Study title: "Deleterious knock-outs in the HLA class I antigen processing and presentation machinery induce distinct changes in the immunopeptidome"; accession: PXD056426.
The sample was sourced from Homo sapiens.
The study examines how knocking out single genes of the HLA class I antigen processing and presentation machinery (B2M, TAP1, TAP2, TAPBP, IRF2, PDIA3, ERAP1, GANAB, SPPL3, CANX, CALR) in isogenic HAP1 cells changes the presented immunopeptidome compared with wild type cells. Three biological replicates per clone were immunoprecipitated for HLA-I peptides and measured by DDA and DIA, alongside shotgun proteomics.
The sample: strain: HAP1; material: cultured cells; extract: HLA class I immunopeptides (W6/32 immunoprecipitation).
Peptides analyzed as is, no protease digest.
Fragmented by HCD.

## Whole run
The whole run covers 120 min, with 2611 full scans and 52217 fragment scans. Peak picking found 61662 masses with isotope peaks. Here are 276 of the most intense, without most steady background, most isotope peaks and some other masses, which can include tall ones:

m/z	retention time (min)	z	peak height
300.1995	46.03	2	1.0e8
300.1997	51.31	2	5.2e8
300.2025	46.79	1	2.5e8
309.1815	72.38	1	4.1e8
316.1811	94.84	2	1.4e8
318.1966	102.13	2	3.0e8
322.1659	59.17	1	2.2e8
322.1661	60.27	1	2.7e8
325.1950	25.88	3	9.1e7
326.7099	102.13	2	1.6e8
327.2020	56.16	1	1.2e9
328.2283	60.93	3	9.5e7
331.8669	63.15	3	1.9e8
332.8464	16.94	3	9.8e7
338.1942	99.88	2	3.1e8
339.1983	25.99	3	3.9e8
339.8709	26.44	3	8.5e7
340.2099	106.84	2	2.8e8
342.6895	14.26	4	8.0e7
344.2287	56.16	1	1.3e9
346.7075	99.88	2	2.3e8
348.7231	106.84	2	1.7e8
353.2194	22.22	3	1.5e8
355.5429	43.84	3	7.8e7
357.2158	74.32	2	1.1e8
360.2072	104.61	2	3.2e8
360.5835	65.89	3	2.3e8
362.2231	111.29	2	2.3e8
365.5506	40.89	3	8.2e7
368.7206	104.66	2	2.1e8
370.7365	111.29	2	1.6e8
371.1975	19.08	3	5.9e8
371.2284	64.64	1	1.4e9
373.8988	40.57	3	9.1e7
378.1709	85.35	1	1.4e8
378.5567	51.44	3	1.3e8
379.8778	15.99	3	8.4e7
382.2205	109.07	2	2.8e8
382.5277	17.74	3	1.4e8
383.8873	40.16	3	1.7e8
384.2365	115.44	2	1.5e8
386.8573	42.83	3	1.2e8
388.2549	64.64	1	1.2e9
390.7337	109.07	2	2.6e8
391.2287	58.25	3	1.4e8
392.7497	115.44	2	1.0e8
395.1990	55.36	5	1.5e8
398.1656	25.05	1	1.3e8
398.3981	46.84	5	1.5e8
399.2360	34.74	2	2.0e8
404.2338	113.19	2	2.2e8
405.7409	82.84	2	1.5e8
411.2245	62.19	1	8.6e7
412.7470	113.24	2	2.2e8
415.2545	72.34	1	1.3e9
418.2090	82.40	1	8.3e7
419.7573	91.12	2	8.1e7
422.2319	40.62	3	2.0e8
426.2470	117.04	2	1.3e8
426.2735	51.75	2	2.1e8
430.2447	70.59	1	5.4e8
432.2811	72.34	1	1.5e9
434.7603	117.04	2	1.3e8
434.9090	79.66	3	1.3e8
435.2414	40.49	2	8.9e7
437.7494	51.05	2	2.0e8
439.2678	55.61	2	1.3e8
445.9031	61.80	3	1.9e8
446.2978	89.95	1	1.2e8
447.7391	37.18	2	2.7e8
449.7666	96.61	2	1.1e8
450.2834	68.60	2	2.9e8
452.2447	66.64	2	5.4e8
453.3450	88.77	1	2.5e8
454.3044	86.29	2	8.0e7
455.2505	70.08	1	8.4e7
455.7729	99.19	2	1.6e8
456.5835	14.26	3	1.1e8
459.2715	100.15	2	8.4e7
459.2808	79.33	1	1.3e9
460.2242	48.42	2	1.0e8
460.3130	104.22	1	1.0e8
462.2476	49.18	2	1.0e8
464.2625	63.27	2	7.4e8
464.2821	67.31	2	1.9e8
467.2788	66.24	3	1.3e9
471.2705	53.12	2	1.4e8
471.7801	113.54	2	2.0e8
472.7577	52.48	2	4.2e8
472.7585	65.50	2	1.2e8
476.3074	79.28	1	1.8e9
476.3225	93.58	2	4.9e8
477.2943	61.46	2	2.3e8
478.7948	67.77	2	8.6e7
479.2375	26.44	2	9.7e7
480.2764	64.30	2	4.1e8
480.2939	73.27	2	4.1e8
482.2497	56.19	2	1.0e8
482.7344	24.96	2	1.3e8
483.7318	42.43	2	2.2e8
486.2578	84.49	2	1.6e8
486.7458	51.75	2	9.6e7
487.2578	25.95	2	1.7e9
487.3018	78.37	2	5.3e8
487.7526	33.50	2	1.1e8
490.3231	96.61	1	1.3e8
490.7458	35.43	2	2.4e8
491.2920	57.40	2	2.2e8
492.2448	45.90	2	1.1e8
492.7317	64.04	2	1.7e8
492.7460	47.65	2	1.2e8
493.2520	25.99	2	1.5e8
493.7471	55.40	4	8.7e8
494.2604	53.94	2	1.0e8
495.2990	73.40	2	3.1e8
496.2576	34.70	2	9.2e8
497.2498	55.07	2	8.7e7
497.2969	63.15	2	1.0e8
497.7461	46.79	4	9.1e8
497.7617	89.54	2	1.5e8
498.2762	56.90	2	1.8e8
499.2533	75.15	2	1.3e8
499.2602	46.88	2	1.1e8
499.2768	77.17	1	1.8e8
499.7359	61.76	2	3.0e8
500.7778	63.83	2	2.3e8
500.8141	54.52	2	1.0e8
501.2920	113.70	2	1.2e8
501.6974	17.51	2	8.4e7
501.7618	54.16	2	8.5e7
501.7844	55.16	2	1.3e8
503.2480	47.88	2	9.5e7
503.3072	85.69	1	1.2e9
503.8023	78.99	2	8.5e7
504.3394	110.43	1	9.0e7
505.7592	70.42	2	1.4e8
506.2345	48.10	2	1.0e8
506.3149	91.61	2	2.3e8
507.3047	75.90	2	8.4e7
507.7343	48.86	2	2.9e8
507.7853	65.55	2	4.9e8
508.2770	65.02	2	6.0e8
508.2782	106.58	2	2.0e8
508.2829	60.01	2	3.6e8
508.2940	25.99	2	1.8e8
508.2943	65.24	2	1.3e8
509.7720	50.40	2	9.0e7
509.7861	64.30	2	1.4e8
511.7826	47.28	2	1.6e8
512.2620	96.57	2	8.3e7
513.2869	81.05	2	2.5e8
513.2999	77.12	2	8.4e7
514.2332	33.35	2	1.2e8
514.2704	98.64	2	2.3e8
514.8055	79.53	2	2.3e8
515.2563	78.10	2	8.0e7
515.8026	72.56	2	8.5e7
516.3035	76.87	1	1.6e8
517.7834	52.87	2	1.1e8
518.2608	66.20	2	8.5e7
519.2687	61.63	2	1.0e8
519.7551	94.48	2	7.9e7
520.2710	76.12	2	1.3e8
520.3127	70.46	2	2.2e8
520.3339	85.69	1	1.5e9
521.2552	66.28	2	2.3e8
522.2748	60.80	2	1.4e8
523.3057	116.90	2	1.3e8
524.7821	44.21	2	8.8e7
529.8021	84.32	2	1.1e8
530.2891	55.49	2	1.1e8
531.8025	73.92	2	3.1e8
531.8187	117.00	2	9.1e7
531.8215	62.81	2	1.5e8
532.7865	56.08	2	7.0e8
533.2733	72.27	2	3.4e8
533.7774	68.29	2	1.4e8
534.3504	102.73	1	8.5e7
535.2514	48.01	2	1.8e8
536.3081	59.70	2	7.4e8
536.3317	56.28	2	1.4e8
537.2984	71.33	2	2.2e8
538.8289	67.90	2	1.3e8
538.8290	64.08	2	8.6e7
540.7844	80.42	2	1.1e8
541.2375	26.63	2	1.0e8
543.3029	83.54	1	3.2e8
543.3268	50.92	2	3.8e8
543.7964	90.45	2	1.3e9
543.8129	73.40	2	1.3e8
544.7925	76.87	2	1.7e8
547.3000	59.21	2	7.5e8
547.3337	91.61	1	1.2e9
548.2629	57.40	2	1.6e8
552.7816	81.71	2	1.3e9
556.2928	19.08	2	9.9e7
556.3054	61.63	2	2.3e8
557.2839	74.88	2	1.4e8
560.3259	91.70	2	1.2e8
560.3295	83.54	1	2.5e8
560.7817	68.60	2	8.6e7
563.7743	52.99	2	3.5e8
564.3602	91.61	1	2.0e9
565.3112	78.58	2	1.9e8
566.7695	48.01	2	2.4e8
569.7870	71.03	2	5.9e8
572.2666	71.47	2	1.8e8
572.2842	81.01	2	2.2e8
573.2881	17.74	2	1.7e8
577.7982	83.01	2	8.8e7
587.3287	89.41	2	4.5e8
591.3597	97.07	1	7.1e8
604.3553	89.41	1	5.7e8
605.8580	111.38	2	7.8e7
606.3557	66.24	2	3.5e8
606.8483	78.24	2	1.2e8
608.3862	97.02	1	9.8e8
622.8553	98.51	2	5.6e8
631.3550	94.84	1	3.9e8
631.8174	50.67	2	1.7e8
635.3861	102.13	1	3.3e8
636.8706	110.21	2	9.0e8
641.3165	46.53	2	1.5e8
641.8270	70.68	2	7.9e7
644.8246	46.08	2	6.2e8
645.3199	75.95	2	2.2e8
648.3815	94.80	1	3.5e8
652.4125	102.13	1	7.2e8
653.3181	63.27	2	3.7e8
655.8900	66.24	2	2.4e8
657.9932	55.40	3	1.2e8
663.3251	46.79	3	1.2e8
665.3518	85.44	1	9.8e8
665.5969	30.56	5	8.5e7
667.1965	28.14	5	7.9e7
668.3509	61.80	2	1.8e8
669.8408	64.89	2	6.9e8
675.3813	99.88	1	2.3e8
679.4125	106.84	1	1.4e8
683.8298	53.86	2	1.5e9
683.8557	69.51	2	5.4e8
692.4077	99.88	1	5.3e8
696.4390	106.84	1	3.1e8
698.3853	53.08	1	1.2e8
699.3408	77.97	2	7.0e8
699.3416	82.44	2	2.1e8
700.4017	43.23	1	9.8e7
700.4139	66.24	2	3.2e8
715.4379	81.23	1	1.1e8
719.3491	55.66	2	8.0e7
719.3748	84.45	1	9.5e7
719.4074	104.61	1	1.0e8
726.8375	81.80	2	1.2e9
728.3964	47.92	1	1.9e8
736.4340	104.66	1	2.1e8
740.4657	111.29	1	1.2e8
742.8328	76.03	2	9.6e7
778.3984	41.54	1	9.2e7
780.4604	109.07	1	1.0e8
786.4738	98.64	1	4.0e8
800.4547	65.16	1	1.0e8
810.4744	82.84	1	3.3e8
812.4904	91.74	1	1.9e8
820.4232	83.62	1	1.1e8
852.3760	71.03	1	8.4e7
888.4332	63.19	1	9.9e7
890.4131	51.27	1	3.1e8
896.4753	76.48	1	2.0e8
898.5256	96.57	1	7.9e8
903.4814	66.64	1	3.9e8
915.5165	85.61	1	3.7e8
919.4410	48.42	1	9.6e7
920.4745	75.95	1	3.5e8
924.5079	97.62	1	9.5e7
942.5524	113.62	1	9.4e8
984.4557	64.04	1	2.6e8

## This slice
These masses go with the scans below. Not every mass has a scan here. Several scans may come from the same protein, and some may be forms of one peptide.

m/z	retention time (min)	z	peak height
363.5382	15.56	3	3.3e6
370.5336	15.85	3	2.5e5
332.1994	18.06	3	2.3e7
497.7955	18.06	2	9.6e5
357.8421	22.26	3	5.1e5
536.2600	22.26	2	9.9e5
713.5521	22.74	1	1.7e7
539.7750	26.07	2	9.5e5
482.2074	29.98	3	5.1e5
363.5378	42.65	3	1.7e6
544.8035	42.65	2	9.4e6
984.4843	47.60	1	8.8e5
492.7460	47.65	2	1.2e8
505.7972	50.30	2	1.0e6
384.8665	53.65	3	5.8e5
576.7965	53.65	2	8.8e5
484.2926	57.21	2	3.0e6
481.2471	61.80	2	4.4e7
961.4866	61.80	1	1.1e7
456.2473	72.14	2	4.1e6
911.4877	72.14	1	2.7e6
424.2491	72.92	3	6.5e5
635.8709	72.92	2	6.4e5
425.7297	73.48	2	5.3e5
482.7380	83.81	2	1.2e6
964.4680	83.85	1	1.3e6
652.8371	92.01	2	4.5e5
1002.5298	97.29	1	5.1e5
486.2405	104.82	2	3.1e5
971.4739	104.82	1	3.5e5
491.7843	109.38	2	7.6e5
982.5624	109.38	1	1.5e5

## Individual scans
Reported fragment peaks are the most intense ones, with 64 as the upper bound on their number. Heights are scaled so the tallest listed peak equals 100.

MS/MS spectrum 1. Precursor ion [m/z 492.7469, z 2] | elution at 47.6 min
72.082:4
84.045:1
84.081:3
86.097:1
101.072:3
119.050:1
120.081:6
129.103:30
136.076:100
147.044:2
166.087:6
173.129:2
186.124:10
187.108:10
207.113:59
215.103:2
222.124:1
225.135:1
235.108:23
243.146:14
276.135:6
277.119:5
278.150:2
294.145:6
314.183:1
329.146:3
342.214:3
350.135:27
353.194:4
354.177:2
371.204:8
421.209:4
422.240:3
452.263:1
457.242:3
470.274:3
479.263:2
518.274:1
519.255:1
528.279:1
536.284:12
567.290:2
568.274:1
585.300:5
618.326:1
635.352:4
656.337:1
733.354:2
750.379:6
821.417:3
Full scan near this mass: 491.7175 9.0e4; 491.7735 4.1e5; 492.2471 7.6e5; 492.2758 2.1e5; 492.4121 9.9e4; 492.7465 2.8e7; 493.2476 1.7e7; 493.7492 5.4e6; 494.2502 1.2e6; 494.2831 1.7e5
Leading candidate: YADVGGKQF
Estimated probability: 99%
Next best: none close
Source protein: Translocon-associated protein subunit delta (SSR4, P51571)
Fragment matches: 72.082 [imm V], 84.045 [imm Q-17], 84.081 [imm K-17], 101.072 [imm Q], 120.081 [imm F], 136.076 [imm Y], 166.087 [y1], 186.124 [internal GK], 187.108 [internal DV-28], 207.113 [a2], 215.103 [internal DV], 235.108 [b2], 243.146 [internal GGK], 276.135 [y2-18], 277.119 [y2-17], 294.145 [y2], 314.183 [internal GKQ], 329.146 [internal DVGG], 342.214 [internal VGGK], 350.135 [b3], 371.204 [internal GGKQ], 422.240 [y3], 479.263 [y4], 519.255 [y5-17], 536.284 [y5], 618.326 [y6-17], 635.352 [y6], 733.354 [y7-17], 750.379 [y7], 821.417 [y8]

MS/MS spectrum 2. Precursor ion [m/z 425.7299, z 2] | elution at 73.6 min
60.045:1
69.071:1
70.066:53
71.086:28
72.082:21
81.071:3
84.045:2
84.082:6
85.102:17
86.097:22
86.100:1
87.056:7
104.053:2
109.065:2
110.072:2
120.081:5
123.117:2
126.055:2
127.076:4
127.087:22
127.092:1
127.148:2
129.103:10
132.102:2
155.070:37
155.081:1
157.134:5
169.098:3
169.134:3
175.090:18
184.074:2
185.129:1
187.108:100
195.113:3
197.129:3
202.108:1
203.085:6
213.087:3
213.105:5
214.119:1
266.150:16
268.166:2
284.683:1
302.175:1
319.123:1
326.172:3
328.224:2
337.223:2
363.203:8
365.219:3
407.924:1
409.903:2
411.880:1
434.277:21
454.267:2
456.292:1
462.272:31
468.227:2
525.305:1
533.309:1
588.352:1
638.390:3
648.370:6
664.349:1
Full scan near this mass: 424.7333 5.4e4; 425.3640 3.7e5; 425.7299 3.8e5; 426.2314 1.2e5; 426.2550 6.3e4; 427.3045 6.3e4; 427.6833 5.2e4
Leading candidate: AMPPAPVPA
Estimated probability: 95%
Next best: none close
Source protein: Non-POU domain-containing octamer-binding protein (NONO, Q15233)
Fragment matches: 70.066 [imm P], 72.082 [imm V], 104.053 [imm M], 169.098 [y2-18], 169.134 [internal PV-28], 175.090 [a2], 187.108 [y2], 195.113 [internal PP], 197.129 [internal PV], 203.085 [b2], 266.150 [internal PPA], 268.166 [y3-18], 363.203 [internal PPAP], 365.219 [y4-18], 454.267 [y5], 462.272 [internal PPAPV], 468.227 [b5], 648.370 [y7], 664.349 [b7]

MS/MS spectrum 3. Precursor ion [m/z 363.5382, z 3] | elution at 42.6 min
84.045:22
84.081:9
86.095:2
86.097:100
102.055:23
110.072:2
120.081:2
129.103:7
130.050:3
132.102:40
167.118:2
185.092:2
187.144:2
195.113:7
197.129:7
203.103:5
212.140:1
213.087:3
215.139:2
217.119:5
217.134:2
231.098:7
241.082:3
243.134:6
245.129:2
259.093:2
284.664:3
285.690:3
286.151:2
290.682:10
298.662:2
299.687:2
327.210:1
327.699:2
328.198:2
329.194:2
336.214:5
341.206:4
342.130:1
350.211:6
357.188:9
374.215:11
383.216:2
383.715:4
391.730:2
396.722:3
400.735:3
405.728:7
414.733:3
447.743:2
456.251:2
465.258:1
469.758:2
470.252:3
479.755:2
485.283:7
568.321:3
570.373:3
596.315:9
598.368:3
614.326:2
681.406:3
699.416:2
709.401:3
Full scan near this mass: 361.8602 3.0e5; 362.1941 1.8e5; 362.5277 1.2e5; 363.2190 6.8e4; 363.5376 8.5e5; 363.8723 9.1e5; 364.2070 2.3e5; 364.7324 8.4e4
Leading candidate: REAKITEEL
Estimated probability: 99%
Next best: none close
Source protein: Vacuolar protein sorting-associated protein 72 homolog (VPS72, Q15906)
Fragment matches: 84.045 [imm E-18], 84.081 [imm K-17], 86.097 [imm L/I], 102.055 [imm E], 132.102 [y1], 187.144 [internal IT-28], 197.129 [internal IT-18], 203.103 [internal TE-28], 213.087 [internal TE-18], 215.139 [internal IT], 231.098 [internal TE], 241.082 [internal EE-18], 243.134 [y2-18], 259.093 [internal EE], 286.151 [b2], 290.682 [b5-18^2], 299.687 [b5^2], 329.194 [a3], 341.206 [b6-18^2], 350.211 [b6^2], 357.188 [b3], 405.728 [b7-18^2], 414.733 [b7^2], 470.252 [b8-18^2], 485.283 [b4], 570.373 [a5], 598.368 [b5], 681.406 [b6-18], 699.416 [b6]

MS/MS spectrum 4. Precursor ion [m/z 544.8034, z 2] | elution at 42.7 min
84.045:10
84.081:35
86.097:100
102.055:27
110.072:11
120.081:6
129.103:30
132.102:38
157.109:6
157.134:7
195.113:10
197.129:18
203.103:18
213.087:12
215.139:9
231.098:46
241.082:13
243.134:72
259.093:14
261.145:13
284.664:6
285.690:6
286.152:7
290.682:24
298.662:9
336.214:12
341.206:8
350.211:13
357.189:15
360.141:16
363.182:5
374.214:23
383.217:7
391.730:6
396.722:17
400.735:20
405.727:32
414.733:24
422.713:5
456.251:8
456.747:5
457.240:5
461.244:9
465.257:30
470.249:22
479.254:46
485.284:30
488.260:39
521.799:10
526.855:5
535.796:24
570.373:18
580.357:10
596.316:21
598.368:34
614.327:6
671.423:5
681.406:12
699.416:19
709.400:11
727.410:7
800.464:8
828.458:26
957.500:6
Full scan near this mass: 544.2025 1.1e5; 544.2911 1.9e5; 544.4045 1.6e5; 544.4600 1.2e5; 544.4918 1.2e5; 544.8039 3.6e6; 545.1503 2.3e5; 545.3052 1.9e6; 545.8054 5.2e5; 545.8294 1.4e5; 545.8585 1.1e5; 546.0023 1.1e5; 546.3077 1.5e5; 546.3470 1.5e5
Same neutral mass as scan 3, at another charge and at about the same time. The peaks in common include that scan's b2, b3, b4, b5, b6, b6^2, b7^2 and y1.
Leading candidate: REAKITEEL
Estimated probability: 99%
Next best: none close
Source protein: Vacuolar protein sorting-associated protein 72 homolog (VPS72, Q15906)
Fragment matches: 84.045 [imm E-18], 84.081 [imm K-17], 86.097 [imm L/I], 102.055 [imm E], 132.102 [y1], 197.129 [internal IT-18], 203.103 [internal TE-28], 213.087 [internal TE-18], 215.139 [internal IT], 231.098 [internal TE], 241.082 [internal EE-18], 243.134 [y2-18], 259.093 [internal EE], 261.145 [y2], 286.152 [b2], 290.682 [b5-18^2], 341.206 [b6-18^2], 350.211 [b6^2], 357.189 [b3], 360.141 [internal TEE], 405.727 [b7-18^2], 414.733 [b7^2], 470.249 [b8-18^2], 479.254 [b8^2], 485.284 [b4], 535.796 [parent-18^2], 570.373 [a5], 580.357 [b5-18], 598.368 [b5], 671.423 [a6], 681.406 [b6-18], 699.416 [b6], 800.464 [a7], 828.458 [b7], 957.500 [b8]

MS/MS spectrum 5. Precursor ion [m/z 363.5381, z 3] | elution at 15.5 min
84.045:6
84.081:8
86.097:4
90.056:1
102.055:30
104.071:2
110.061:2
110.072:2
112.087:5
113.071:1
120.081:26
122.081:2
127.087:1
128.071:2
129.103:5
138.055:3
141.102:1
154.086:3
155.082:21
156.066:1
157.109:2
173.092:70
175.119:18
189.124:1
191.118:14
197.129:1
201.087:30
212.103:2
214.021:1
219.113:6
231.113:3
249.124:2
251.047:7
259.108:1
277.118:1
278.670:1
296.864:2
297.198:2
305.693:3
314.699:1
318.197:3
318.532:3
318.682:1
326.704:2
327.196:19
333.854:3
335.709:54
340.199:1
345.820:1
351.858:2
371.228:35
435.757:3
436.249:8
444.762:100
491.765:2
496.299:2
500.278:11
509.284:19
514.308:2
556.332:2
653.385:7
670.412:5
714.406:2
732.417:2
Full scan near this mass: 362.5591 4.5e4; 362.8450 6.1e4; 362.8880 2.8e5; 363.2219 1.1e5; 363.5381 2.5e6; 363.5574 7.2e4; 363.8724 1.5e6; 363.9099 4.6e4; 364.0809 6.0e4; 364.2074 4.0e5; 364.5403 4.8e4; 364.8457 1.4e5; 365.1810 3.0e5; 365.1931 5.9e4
Leading candidate: AEFAPNKRR
Estimated probability: 99%
Next best: none close
Source protein: Non-POU domain-containing octamer-binding protein (NONO, Q15233)
Fragment matches: 84.045 [imm E-18], 84.081 [imm K-17], 102.055 [imm E], 112.087 [imm R-17], 120.081 [imm F], 157.109 [y1-18], 173.092 [a2], 175.119 [y1], 191.118 [internal FA-28], 201.087 [b2], 212.103 [internal PN], 219.113 [internal FA], 249.124 [internal EF-28], 259.108 [internal EF-18], 277.118 [internal EF], 278.670 [y4-17^2], 327.196 [y5-17^2], 335.709 [y5^2], 340.199 [internal PNK], 371.228 [y6^2], 436.249 [y7-17^2], 444.762 [y7^2], 496.299 [internal PNKR], 500.278 [y8-18^2], 509.284 [y8^2], 556.332 [y4-17], 653.385 [y5-17], 670.412 [y5]

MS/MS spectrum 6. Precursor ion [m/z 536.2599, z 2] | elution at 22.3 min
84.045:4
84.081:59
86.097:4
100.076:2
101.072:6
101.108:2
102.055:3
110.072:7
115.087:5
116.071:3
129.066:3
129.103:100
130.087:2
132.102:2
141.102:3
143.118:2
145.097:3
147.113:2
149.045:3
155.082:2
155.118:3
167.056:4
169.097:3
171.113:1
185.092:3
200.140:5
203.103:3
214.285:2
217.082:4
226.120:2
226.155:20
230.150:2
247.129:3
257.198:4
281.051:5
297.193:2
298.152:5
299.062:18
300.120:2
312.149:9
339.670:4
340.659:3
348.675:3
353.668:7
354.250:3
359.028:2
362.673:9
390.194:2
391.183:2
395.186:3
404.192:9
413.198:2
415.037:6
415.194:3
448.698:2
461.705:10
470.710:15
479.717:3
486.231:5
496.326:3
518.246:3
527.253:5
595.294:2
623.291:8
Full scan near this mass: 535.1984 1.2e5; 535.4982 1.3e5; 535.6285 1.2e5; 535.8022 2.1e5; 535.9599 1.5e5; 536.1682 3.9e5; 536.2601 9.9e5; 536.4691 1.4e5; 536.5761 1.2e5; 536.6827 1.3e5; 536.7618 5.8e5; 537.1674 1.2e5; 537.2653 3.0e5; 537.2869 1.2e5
Leading candidate: REEAHTTDL
Estimated probability: 99%
Next best: none close
Source protein: Cortactin-binding protein 2 (CTTNBP2, Q8WZ74)
Fragment matches: 84.045 [imm E-18], 86.097 [imm L/I], 102.055 [imm E], 110.072 [imm H], 132.102 [y1], 247.129 [y2], 312.149 [b5^2], 353.668 [b6-18^2], 362.673 [b6^2], 404.192 [b7-18^2], 413.198 [b7^2], 415.194 [b3], 461.705 [b8-18^2], 470.710 [b8^2], 486.231 [b4], 527.253 [parent-18^2], 595.294 [a5], 623.291 [b5]

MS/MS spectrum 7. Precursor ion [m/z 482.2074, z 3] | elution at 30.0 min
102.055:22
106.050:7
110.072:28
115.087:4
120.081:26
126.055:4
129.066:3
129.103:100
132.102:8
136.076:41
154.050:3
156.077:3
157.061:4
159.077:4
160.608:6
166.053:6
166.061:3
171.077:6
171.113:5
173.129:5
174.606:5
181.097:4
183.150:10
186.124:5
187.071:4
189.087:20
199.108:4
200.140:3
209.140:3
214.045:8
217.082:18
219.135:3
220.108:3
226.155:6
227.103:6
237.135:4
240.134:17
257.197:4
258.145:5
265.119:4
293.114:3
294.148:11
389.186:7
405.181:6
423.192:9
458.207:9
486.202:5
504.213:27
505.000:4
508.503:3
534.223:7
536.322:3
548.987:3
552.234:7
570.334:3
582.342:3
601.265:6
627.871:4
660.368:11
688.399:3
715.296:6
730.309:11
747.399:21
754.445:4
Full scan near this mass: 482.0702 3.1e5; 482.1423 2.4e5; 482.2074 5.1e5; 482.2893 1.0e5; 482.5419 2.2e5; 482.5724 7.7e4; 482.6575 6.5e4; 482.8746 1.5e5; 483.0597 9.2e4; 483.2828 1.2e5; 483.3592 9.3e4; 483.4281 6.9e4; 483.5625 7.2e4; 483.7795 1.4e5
Leading candidate: KEMDPEYEEKM[Oxidation]
Estimated probability: 99%
Next best: none close
Source protein: SWI/SNF-related matrix-associated actin-dependent regulator of chromatin subfamily A member 1 (SMARCA1, P28370)
Fragment matches: 102.055 [imm E], 136.076 [imm Y], 166.053 [y1], 240.134 [b2-18], 258.145 [b2], 294.148 [y2], 389.186 [b3], 405.181 [y3-18], 423.192 [y3], 486.202 [b4-18], 504.213 [b4], 534.223 [y4-18], 552.234 [y4], 601.265 [b5], 715.296 [y5], 730.309 [b6]

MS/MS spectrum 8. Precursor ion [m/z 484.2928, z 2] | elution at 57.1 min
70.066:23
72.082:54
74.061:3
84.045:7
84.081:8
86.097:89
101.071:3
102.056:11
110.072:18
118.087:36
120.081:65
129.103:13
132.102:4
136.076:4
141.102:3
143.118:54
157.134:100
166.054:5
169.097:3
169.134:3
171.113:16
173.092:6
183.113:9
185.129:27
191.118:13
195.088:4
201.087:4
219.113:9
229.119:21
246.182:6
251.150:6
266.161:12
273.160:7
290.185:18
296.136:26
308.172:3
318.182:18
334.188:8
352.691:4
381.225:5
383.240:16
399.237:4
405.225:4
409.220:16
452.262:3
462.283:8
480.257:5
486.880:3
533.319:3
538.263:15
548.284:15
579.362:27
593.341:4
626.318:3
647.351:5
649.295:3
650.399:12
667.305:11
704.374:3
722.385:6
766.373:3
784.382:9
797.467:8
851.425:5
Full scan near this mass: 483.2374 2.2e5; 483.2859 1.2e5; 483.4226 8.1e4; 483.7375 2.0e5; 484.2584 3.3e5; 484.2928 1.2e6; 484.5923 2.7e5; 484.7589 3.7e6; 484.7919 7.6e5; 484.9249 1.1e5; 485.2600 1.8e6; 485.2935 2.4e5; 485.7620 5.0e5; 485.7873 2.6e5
Leading candidate: GLFAPVHKV
Estimated probability: 99%
Next best: none close
Source protein: CAP-Gly domain-containing linker protein 1 (CLIP1, P30622)
Fragment matches: 70.066 [imm P], 72.082 [imm V], 84.081 [imm K-17], 86.097 [imm L/I], 110.072 [imm H], 118.087 [y1], 120.081 [imm F], 141.102 [internal AP-28], 143.118 [a2], 169.097 [internal AP], 171.113 [b2], 191.118 [internal FA-28], 219.113 [internal FA], 246.182 [y2], 266.161 [internal HK], 290.185 [y5^2], 318.182 [b3], 334.188 [internal PVH], 383.240 [y3], 399.237 [y7^2], 405.225 [internal APVH], 462.283 [internal PVHK], 579.362 [y5], 650.399 [y6], 797.467 [y7]

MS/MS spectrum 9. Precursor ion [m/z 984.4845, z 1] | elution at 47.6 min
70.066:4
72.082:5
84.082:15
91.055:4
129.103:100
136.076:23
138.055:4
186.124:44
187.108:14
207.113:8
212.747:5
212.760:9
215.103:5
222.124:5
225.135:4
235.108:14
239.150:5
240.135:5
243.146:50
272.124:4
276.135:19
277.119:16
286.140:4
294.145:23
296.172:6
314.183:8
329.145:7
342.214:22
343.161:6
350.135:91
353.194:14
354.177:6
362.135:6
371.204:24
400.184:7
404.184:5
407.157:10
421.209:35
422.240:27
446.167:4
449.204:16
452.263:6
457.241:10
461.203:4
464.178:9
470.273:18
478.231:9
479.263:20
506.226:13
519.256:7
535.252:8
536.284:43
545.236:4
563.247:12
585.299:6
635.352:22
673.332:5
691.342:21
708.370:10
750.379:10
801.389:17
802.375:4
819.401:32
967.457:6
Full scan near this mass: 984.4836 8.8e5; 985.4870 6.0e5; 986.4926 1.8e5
The same neutral mass as scan 1, in a different charge state and at about the same time. The peaks in common include scan 1's b2, b3, y2, y3, y4, y5, y6 and y7.
Leading candidate: YADVGGKQF
Estimated probability: 99%
Next best: none close
Source protein: Translocon-associated protein subunit delta (SSR4, P51571)
Fragment matches: 72.082 [imm V], 84.082 [imm K-17], 136.076 [imm Y], 186.124 [internal GK], 187.108 [internal DV-28], 207.113 [a2], 215.103 [internal DV], 235.108 [b2], 243.146 [internal GGK], 272.124 [internal DVG], 276.135 [y2-18], 286.140 [internal ADV], 294.145 [y2], 314.183 [internal GKQ], 329.145 [internal DVGG], 342.214 [internal VGGK], 343.161 [internal ADVG], 350.135 [b3], 371.204 [internal GGKQ], 421.209 [a4], 422.240 [y3], 449.204 [b4], 478.231 [a5], 479.263 [y4], 506.226 [b5], 519.256 [y5-17], 535.252 [a6], 536.284 [y5], 545.236 [b6-18], 563.247 [b6], 635.352 [y6], 673.332 [b7-18], 691.342 [b7], 750.379 [y7], 801.389 [b8-18], 802.375 [b8-17], 819.401 [b8], 967.457 [parent-17]

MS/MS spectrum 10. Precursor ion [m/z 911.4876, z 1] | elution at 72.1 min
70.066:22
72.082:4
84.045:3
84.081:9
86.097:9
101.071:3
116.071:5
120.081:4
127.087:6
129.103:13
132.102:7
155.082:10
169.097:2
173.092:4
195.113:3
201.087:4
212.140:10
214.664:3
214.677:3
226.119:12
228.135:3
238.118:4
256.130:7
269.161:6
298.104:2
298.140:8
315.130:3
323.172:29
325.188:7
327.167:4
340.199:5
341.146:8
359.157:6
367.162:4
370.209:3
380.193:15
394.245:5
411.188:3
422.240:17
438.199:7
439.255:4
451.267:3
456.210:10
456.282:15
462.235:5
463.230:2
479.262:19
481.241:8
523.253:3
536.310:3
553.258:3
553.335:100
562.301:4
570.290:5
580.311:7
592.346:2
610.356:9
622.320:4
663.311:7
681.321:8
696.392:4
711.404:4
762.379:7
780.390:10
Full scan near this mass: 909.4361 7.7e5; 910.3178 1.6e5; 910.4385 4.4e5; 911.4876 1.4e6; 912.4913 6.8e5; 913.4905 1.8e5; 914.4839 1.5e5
Leading candidate: AETGPPQVL
Estimated probability: 99%
Next best: none close
Source protein: Proline-rich transmembrane protein 2 (PRRT2, Q7Z6L0)
Fragment matches: 70.066 [imm P], 72.082 [imm V], 84.045 [imm E-18], 86.097 [imm L/I], 101.071 [imm Q], 127.087 [internal GP-28], 132.102 [y1], 155.082 [internal GP], 173.092 [a2], 195.113 [internal PP], 201.087 [b2], 226.119 [internal PQ], 228.135 [internal QV], 238.118 [internal TGP-18], 256.130 [internal TGP], 323.172 [internal PPQ], 325.188 [internal PQV], 341.146 [b4-18], 359.157 [b4], 380.193 [internal GPPQ], 422.240 [internal PPQV], 438.199 [b5-18], 439.255 [y4-17], 456.210 [b5], 456.282 [y4], 536.310 [y5-17], 553.258 [b6], 553.335 [y5], 610.356 [y6], 663.311 [b7-18], 681.321 [b7], 711.404 [y7], 762.379 [b8-18], 780.390 [b8]

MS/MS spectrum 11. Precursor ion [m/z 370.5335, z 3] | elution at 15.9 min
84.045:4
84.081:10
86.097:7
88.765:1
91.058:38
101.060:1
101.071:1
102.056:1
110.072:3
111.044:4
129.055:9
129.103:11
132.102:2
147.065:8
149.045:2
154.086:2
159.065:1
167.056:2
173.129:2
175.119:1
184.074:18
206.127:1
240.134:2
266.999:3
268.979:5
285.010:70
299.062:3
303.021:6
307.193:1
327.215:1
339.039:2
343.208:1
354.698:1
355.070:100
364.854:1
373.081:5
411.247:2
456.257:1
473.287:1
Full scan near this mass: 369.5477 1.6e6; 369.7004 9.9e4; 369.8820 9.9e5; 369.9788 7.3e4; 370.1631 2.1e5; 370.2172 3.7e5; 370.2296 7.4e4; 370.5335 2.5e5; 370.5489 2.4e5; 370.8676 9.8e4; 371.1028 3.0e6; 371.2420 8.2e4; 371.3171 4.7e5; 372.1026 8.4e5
Leading candidate: RIGEQDHRV
Estimated probability: 90%
Next best: none close
Source protein: BCL2/adenovirus E1B 19 kDa protein-interacting protein 2 (BNIP2, Q12982)
Fragment matches: 84.045 [imm E-18], 86.097 [imm L/I], 101.071 [imm Q], 102.056 [imm E], 110.072 [imm H], 206.127 [y3^2], 327.215 [b3], 364.854 [parent-17^3], 411.247 [y3], 456.257 [b4]

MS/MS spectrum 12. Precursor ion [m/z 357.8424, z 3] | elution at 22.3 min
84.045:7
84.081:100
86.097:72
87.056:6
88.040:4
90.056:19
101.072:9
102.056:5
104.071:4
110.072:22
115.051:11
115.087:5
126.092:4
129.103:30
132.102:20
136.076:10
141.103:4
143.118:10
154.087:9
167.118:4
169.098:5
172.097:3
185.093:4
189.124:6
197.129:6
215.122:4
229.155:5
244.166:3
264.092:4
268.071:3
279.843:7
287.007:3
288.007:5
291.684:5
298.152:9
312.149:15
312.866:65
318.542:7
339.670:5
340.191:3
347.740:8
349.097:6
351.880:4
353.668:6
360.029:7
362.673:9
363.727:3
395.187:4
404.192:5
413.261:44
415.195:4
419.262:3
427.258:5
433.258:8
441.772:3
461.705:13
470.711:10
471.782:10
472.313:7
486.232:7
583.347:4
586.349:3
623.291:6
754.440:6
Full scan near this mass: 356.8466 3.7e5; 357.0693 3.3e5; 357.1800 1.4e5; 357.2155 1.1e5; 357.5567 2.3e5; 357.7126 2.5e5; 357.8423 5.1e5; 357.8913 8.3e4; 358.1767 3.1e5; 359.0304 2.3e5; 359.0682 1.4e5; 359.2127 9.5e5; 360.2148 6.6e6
Same neutral mass as scan 6, in a different charge state and at about the same time. Shared peaks include scan 6's b3, b4, b5, b5^2, b6^2, b8^2 and y1.
Leading candidate: REEAHTTDL
Estimated probability: 99%
Next best: none close
Source protein: Cortactin-binding protein 2 (CTTNBP2, Q8WZ74)
Fragment matches: 84.045 [imm E-18], 86.097 [imm L/I], 88.040 [imm D], 102.056 [imm E], 110.072 [imm H], 132.102 [y1], 312.149 [b5^2], 353.668 [b6-18^2], 362.673 [b6^2], 404.192 [b7-18^2], 415.195 [b3], 461.705 [b8-18^2], 470.711 [b8^2], 486.232 [b4], 623.291 [b5]

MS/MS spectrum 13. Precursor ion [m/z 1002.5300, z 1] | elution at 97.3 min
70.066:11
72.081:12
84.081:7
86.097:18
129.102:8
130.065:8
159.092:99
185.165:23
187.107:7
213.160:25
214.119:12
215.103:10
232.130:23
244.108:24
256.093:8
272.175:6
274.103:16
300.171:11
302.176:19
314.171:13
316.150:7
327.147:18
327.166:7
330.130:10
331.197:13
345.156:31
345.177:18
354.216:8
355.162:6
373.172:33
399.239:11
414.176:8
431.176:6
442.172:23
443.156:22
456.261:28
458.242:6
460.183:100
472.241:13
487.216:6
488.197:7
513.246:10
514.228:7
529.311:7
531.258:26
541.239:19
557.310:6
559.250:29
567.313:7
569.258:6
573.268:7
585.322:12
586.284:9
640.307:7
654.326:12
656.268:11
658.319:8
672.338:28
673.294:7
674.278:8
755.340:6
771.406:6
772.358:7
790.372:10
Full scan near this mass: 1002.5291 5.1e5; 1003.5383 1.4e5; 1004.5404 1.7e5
Leading candidate: VIWGTDVNV
Estimated probability: 99%
Next best: none close
Source protein: DNA replication licensing factor MCM4 (MCM4, P33991)
Fragment matches: 72.081 [imm V], 86.097 [imm L/I], 159.092 [imm W], 185.165 [a2], 213.160 [b2], 214.119 [y2-18], 232.130 [y2], 256.093 [internal GTD-18], 274.103 [internal GTD], 316.150 [internal TDV], 327.147 [internal WGT-18], 331.197 [y3], 345.156 [internal WGT], 373.172 [internal GTDV], 399.239 [b3], 456.261 [b4], 458.242 [internal IWGT], 460.183 [internal WGTD], 529.311 [a5], 557.310 [b5], 586.284 [y6-18], 654.326 [b6-18], 672.338 [b6], 771.406 [b7], 772.358 [y7-18], 790.372 [y7]

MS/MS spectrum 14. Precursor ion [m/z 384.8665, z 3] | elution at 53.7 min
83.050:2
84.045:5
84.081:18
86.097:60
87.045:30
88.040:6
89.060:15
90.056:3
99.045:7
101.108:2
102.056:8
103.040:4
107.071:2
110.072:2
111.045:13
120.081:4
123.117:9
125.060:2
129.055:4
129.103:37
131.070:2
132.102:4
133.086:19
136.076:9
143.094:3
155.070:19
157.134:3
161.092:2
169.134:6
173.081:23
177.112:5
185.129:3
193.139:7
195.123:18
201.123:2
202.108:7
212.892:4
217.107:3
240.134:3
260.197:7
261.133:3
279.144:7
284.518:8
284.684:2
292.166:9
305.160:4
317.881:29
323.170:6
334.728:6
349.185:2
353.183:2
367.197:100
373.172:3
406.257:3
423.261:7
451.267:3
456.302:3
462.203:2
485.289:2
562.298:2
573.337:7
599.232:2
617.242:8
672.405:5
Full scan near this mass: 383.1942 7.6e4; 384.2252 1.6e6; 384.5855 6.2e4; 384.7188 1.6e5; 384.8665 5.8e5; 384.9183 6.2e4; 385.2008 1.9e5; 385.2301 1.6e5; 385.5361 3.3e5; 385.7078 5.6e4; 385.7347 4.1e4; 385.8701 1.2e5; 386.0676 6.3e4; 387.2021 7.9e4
Leading candidate: KEDEDIYKL
Estimated probability: 99%
Next best: none close
Source protein: Serine/threonine-protein kinase PLK2 (PLK2, Q9NYY3)
Fragment matches: 84.045 [imm E-18], 84.081 [imm K-17], 86.097 [imm L/I], 88.040 [imm D], 101.108 [a1], 102.056 [imm E], 132.102 [y1], 136.076 [imm Y], 240.134 [b2-18], 260.197 [y2], 373.172 [b3], 423.261 [y3], 599.232 [b5-18], 617.242 [b5]

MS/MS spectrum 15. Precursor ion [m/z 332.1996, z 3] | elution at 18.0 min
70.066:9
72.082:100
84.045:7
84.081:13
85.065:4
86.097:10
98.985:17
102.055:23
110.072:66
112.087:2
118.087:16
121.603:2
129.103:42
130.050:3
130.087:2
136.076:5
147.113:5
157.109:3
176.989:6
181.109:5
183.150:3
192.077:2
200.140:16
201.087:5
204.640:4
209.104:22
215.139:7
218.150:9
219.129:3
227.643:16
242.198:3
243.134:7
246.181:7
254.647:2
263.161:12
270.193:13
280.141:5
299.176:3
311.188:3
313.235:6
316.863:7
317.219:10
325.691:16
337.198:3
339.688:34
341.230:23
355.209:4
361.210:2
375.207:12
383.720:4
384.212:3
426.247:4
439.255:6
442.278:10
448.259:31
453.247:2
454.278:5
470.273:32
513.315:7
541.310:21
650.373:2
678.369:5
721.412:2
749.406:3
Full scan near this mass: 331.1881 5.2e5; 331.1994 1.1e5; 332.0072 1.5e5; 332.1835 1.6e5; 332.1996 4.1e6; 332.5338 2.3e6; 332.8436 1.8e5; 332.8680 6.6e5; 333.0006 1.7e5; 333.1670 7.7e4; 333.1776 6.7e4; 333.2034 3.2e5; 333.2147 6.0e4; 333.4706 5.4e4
Leading candidate: RLAEAHAKV
Estimated probability: 99%
Next best: none close
Source protein: DNA replication licensing factor MCM4 (MCM4, P33991)
Fragment matches: 72.082 [imm V], 84.045 [imm E-18], 84.081 [imm K-17], 86.097 [imm L/I], 102.055 [imm E], 110.072 [imm H], 112.087 [imm R-17], 118.087 [y1], 181.109 [internal AH-28], 200.140 [internal AK], 201.087 [internal AE], 209.104 [internal AH], 219.129 [y4-17^2], 227.643 [y4^2], 242.198 [a2], 246.181 [y2], 254.647 [y5-17^2], 263.161 [y5^2], 270.193 [b2], 280.141 [internal AHA], 313.235 [a3], 317.219 [y3], 337.198 [internal HAK], 339.688 [b6^2], 341.230 [b3], 375.207 [b7^2], 439.255 [b8^2], 442.278 [a4], 453.247 [b4-17], 454.278 [y4], 470.273 [b4], 513.315 [a5], 541.310 [b5], 650.373 [a6], 678.369 [b6], 721.412 [a7], 749.406 [b7]

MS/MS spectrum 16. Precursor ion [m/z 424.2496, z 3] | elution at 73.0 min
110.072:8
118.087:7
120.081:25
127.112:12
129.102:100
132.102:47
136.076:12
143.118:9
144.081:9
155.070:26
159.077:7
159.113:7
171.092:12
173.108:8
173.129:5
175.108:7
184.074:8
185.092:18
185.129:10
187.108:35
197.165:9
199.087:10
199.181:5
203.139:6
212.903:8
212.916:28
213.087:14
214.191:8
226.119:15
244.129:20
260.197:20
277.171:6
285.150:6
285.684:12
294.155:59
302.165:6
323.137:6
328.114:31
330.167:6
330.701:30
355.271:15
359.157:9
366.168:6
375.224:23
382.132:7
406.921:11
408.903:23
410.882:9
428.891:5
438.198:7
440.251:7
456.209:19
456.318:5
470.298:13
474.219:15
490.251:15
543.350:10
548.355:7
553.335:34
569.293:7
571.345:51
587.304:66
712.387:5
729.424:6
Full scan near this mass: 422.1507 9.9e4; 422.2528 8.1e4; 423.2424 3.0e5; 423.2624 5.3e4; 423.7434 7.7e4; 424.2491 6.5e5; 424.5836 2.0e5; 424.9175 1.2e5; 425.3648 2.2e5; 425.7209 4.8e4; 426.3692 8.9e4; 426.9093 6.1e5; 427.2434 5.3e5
Leading candidate: KLIDTIPDDKL
Estimated probability: 99%
Next best: none close
Source protein: RecQ-like DNA helicase BLM (BLM, P54132)
Fragment matches: 132.102 [y1], 214.191 [a2], 260.197 [y2], 277.171 [b5-18^2], 285.150 [y5-18^2], 294.155 [y5^2], 328.114 [internal PDD], 330.167 [internal IDT], 355.271 [b3], 359.157 [internal DDK], 375.224 [y3], 456.209 [internal PDDK], 470.298 [b4], 490.251 [y4], 543.350 [a5], 553.335 [b5-18], 569.293 [y5-18], 571.345 [b5], 587.304 [y5]

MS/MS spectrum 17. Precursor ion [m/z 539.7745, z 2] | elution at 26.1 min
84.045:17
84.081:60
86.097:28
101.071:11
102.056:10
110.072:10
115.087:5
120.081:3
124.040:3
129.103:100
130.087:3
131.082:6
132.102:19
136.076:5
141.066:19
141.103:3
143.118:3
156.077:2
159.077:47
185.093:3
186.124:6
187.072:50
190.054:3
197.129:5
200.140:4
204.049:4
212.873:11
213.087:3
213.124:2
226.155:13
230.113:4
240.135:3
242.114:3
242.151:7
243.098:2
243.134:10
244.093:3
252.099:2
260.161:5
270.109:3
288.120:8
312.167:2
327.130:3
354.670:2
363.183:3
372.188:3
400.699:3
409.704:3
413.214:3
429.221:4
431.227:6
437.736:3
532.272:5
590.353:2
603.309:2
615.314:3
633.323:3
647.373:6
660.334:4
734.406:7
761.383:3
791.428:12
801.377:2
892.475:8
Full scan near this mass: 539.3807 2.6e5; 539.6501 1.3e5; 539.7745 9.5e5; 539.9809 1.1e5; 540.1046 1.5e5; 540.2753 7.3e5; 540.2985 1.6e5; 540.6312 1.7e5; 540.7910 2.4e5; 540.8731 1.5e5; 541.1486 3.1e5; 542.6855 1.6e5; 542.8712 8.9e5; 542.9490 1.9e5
Leading candidate: GETGSGKTTQI
Estimated probability: 60%
Next best: GETGSGKTTQL (35%)
Source protein: ATP-dependent RNA helicase DHX8 (DHX8, Q14562) (or a close relative)
Fragment matches for the leading candidate: 84.045 [imm E-18], 84.081 [imm K-17], 86.097 [imm L/I], 101.071 [imm Q], 102.056 [imm E], 132.102 [y1], 159.077 [a2], 187.072 [b2], 242.151 [y2-18], 243.134 [y2-17], 260.161 [y2], 270.109 [b3-18], 288.120 [b3], 327.130 [b4-18], 437.736 [y9-18^2], 590.353 [y5], 647.373 [y6], 734.406 [y7], 791.428 [y8], 801.377 [b9-18], 892.475 [y9]

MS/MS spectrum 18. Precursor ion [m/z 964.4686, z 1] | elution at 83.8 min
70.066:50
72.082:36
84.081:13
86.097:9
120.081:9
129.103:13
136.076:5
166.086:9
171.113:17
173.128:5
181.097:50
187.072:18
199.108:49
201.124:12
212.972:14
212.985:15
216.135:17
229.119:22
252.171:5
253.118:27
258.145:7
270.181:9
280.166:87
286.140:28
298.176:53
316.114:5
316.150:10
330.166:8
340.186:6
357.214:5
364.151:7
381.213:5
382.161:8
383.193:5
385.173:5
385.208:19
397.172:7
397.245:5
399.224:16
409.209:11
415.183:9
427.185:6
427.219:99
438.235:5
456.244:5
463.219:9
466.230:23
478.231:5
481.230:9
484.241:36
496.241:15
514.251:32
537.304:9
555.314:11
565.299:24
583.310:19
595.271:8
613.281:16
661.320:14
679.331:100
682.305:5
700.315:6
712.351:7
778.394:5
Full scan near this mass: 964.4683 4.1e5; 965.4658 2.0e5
Leading candidate: GEVPTVESF
Estimated probability: 99%
Next best: none close
Source protein: Ras GTPase-activating-like protein IQGAP2 (IQGAP2, Q13576)
Fragment matches: 70.066 [imm P], 72.082 [imm V], 120.081 [imm F], 166.086 [y1], 187.072 [b2], 253.118 [y2], 258.145 [a3], 280.166 [internal VPT-18], 286.140 [b3], 298.176 [internal VPT], 316.150 [internal VES], 330.166 [internal TVE], 364.151 [y3-18], 382.161 [y3], 383.193 [b4], 397.245 [internal VPTV], 427.219 [internal EVPT], 456.244 [a5], 463.219 [y4-18], 466.230 [b5-18], 481.230 [y4], 484.241 [b5], 514.251 [internal PTVES], 555.314 [a6], 565.299 [b6-18], 583.310 [b6], 661.320 [y6-18], 679.331 [y6], 712.351 [b7], 778.394 [y7]

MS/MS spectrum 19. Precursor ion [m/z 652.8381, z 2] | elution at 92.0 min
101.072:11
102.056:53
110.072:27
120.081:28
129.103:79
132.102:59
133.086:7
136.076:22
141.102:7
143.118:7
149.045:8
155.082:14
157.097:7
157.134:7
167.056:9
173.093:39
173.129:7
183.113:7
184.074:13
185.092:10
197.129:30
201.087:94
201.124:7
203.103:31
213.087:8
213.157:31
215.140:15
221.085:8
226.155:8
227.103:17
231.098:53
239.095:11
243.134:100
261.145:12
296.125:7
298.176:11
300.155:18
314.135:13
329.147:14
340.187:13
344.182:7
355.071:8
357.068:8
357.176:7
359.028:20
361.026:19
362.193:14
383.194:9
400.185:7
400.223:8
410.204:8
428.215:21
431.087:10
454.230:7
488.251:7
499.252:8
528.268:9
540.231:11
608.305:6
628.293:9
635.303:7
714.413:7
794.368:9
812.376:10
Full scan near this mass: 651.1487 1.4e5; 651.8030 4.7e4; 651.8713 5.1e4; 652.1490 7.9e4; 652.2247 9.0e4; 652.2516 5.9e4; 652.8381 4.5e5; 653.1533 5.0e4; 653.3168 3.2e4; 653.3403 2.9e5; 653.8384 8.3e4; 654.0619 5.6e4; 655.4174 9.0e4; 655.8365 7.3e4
Leading candidate: AEVGAAETTLTEL
Estimated probability: 99%
Next best: none close
Source protein: Keratin, type I cytoskeletal 18 (KRT18, P05783) (or a close relative)
Fragment matches: 102.056 [imm E], 132.102 [y1], 173.093 [a2], 201.087 [b2], 243.134 [y2-18], 261.145 [y2], 300.155 [b3], 329.147 [internal GAAE], 344.182 [y3-18], 357.176 [b4], 362.193 [y3], 400.223 [a5], 410.204 [b5-18], 428.215 [b5], 499.252 [b6], 628.293 [b7], 812.376 [b9-18]

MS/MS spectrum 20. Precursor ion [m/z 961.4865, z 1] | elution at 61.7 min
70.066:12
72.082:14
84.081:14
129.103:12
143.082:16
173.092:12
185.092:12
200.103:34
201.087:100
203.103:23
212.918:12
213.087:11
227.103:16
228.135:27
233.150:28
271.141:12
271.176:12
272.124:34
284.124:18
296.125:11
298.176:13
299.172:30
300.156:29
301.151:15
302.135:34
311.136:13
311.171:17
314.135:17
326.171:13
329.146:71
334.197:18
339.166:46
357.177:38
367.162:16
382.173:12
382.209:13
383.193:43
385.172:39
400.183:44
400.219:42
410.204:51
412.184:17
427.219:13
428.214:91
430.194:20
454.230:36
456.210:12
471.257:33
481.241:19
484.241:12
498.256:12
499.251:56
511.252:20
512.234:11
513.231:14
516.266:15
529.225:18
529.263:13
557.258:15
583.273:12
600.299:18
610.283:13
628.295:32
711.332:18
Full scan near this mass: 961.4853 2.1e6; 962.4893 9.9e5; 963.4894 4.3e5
Compared with scan 19, the neutral mass is about 343.18 Da lighter. Shared peaks include that scan's b2, b3, b4, b5, b6 and b7.
Leading candidate: AEVGAAETTL
Estimated probability: 99%
Next best: none close
Source protein: Keratin, type I cytoskeletal 18 (KRT18, P05783) (or a close relative)
Fragment matches: 72.082 [imm V], 173.092 [a2], 200.103 [internal GAA], 201.087 [b2], 228.135 [internal VGA], 233.150 [y2], 272.124 [internal AAE], 284.124 [internal AET-18], 299.172 [internal VGAA], 300.156 [b3], 302.135 [internal AET], 329.146 [internal GAAE], 334.197 [y3], 357.177 [b4], 400.219 [a5], 410.204 [b5-18], 428.214 [b5], 471.257 [a6], 481.241 [b6-18], 499.251 [b6], 516.266 [y5-18], 600.299 [a7], 610.283 [b7-18], 628.295 [b7], 711.332 [b8-18]

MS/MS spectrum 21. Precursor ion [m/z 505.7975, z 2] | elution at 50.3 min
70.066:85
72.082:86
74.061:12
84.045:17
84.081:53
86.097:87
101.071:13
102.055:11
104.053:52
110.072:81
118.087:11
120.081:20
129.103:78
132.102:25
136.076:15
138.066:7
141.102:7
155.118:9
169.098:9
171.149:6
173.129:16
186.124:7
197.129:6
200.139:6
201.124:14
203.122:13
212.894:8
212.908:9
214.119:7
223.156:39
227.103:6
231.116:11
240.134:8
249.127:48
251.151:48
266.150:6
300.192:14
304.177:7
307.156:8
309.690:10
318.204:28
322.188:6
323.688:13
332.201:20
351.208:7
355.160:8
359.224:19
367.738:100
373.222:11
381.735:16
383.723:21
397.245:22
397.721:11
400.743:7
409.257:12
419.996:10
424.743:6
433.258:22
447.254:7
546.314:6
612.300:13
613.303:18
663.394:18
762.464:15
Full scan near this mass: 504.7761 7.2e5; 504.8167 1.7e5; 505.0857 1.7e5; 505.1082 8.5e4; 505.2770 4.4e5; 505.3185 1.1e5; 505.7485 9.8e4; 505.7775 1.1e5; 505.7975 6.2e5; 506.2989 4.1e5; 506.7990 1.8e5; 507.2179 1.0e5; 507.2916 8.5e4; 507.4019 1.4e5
Leading candidate: HLAKNVVMV
Estimated probability: 99%
Next best: none close
Source protein: G2/mitotic-specific cyclin-B1 (CCNB1, P14635)
Fragment matches: 72.082 [imm V], 84.081 [imm K-17], 86.097 [imm L/I], 104.053 [imm M], 110.072 [imm H], 118.087 [y1], 186.124 [internal NV-28], 200.139 [internal AK], 214.119 [internal NV], 223.156 [a2], 231.116 [y2-18], 249.127 [y2], 251.151 [b2], 304.177 [b3-18], 322.188 [b3], 323.688 [b6-17^2], 332.201 [b6^2], 373.222 [b7-17^2], 381.735 [b7^2], 433.258 [b4-17], 447.254 [b8^2], 546.314 [b5-18], 663.394 [b6], 762.464 [b7]

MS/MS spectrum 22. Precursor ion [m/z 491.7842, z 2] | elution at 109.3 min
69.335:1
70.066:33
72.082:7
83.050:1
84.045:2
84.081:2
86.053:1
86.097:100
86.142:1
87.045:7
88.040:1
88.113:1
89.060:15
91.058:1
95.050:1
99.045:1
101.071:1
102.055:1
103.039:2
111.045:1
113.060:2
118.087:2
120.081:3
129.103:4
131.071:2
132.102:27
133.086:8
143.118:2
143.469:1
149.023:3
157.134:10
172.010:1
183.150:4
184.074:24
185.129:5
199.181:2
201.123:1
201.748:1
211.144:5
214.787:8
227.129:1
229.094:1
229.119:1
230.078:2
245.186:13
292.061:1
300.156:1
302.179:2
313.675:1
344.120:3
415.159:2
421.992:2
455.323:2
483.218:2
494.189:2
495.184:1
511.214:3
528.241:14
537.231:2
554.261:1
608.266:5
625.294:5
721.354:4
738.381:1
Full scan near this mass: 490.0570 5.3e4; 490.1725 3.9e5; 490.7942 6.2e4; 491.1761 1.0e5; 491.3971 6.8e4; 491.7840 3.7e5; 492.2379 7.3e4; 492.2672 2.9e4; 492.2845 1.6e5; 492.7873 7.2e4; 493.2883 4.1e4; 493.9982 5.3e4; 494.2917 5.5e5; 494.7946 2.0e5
Leading candidate: ALDNNPLLL
Estimated probability: 90%
Next best: none close
Source protein: Zinc fingers and homeoboxes protein 1 (ZHX1, Q9UKY1)
Fragment matches: 70.066 [imm P], 86.097 [imm L/I], 88.040 [imm D], 132.102 [y1], 157.134 [a2], 183.150 [internal PL-28], 185.129 [b2], 201.123 [internal LD-28], 211.144 [internal PL], 229.094 [internal NN], 229.119 [internal LD], 230.078 [internal DN], 245.186 [y2], 300.156 [b3], 344.120 [internal DNN], 455.323 [y4], 511.214 [b5-17], 528.241 [b5], 608.266 [b6-17], 625.294 [b6], 721.354 [b7-17], 738.381 [b7]

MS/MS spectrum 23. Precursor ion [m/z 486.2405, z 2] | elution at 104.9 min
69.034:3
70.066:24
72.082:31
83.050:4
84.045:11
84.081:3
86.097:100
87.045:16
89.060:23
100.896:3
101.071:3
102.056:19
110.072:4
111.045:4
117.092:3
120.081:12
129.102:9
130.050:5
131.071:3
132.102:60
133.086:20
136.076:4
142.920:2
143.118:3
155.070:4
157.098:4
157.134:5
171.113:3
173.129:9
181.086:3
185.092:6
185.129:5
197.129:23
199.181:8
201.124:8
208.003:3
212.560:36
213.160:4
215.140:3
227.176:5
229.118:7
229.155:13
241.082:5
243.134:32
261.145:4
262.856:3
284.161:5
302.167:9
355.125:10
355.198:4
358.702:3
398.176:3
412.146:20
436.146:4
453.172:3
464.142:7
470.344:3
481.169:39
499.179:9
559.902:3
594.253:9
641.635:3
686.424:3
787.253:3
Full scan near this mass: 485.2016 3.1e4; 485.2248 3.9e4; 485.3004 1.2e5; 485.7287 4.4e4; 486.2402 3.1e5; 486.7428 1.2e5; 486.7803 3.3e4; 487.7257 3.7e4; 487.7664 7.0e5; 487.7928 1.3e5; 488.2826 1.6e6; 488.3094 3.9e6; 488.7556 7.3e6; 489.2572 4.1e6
Leading candidate: [Gln->pyro-Glu]-QENGSLVEI
Estimated probability: 99%
Next best: none close
Source protein: Large ribosomal subunit protein uL6 (RPL9, P32969)
Fragment matches: 72.082 [imm V], 84.045 [a1], 86.097 [imm L/I], 101.071 [imm Q], 102.056 [imm E], 132.102 [y1], 173.129 [internal SL-28], 201.124 [internal SL], 213.160 [internal LV], 229.118 [internal VE], 241.082 [b2], 243.134 [y2-18], 261.145 [y2], 355.125 [b3], 412.146 [b4], 481.169 [b5-18], 499.179 [b5], 594.253 [b6-18]

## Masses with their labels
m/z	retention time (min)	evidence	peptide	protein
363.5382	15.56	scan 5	AEFAPNKRR	NONO
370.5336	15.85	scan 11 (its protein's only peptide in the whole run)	RIGEQDHRV	BNIP2 (rests on one peptide)
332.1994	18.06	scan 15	RLAEAHAKV	MCM4
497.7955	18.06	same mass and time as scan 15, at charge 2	RLAEAHAKV	MCM4
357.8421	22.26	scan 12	REEAHTTDL	CTTNBP2
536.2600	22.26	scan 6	REEAHTTDL	CTTNBP2
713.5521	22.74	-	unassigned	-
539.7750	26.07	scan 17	GETGSGKTTQI (I or L uncertain)	DHX8 (or a close relative)
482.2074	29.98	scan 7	KEMDPEYEEKM[Oxidation]	SMARCA1
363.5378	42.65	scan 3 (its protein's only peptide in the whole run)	REAKITEEL	VPS72 (rests on one peptide)
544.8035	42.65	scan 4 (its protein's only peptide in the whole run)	REAKITEEL	VPS72 (rests on one peptide)
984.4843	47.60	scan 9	YADVGGKQF	SSR4
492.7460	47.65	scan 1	YADVGGKQF	SSR4
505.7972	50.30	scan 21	HLAKNVVMV	CCNB1
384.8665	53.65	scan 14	KEDEDIYKL	PLK2
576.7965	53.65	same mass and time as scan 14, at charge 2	KEDEDIYKL	PLK2
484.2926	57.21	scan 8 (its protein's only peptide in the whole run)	GLFAPVHKV	CLIP1 (rests on one peptide)
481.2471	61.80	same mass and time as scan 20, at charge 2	AEVGAAETTL	KRT18 (or a close relative)
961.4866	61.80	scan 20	AEVGAAETTL	KRT18 (or a close relative)
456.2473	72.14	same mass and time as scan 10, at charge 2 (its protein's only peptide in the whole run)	AETGPPQVL	PRRT2 (rests on one peptide)
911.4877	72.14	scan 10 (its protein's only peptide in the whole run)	AETGPPQVL	PRRT2 (rests on one peptide)
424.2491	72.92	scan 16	KLIDTIPDDKL	BLM
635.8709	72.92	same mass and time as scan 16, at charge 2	KLIDTIPDDKL	BLM
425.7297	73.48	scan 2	AMPPAPVPA	NONO
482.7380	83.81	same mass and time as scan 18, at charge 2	GEVPTVESF	IQGAP2
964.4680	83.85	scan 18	GEVPTVESF	IQGAP2
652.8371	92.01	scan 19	AEVGAAETTLTEL	KRT18 (or a close relative)
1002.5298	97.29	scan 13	VIWGTDVNV	MCM4
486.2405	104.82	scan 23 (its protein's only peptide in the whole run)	[Gln->pyro-Glu]-QENGSLVEI	RPL9 (rests on one peptide)
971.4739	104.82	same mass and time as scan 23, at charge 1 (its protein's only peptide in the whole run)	[Gln->pyro-Glu]-QENGSLVEI	RPL9 (rests on one peptide)
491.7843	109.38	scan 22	ALDNNPLLL	ZHX1
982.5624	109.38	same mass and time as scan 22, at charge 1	ALDNNPLLL	ZHX1

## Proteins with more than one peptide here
- Scans 2 and 5: 2 peptides of Non-POU domain-containing octamer-binding protein (NONO, Q15233). These scans cover residues 400-408 and 461-469 of its 471 residues.
- Scans 13 and 15: 2 peptides of DNA replication licensing factor MCM4 (MCM4, P33991). These scans cover residues 151-159 and 739-747 of its 863 residues.
- Scans 19 and 20: 2 peptides of Keratin, type I cytoskeletal 18 (KRT18, P05783). These scans cover residues 287-299 of its 430 residues.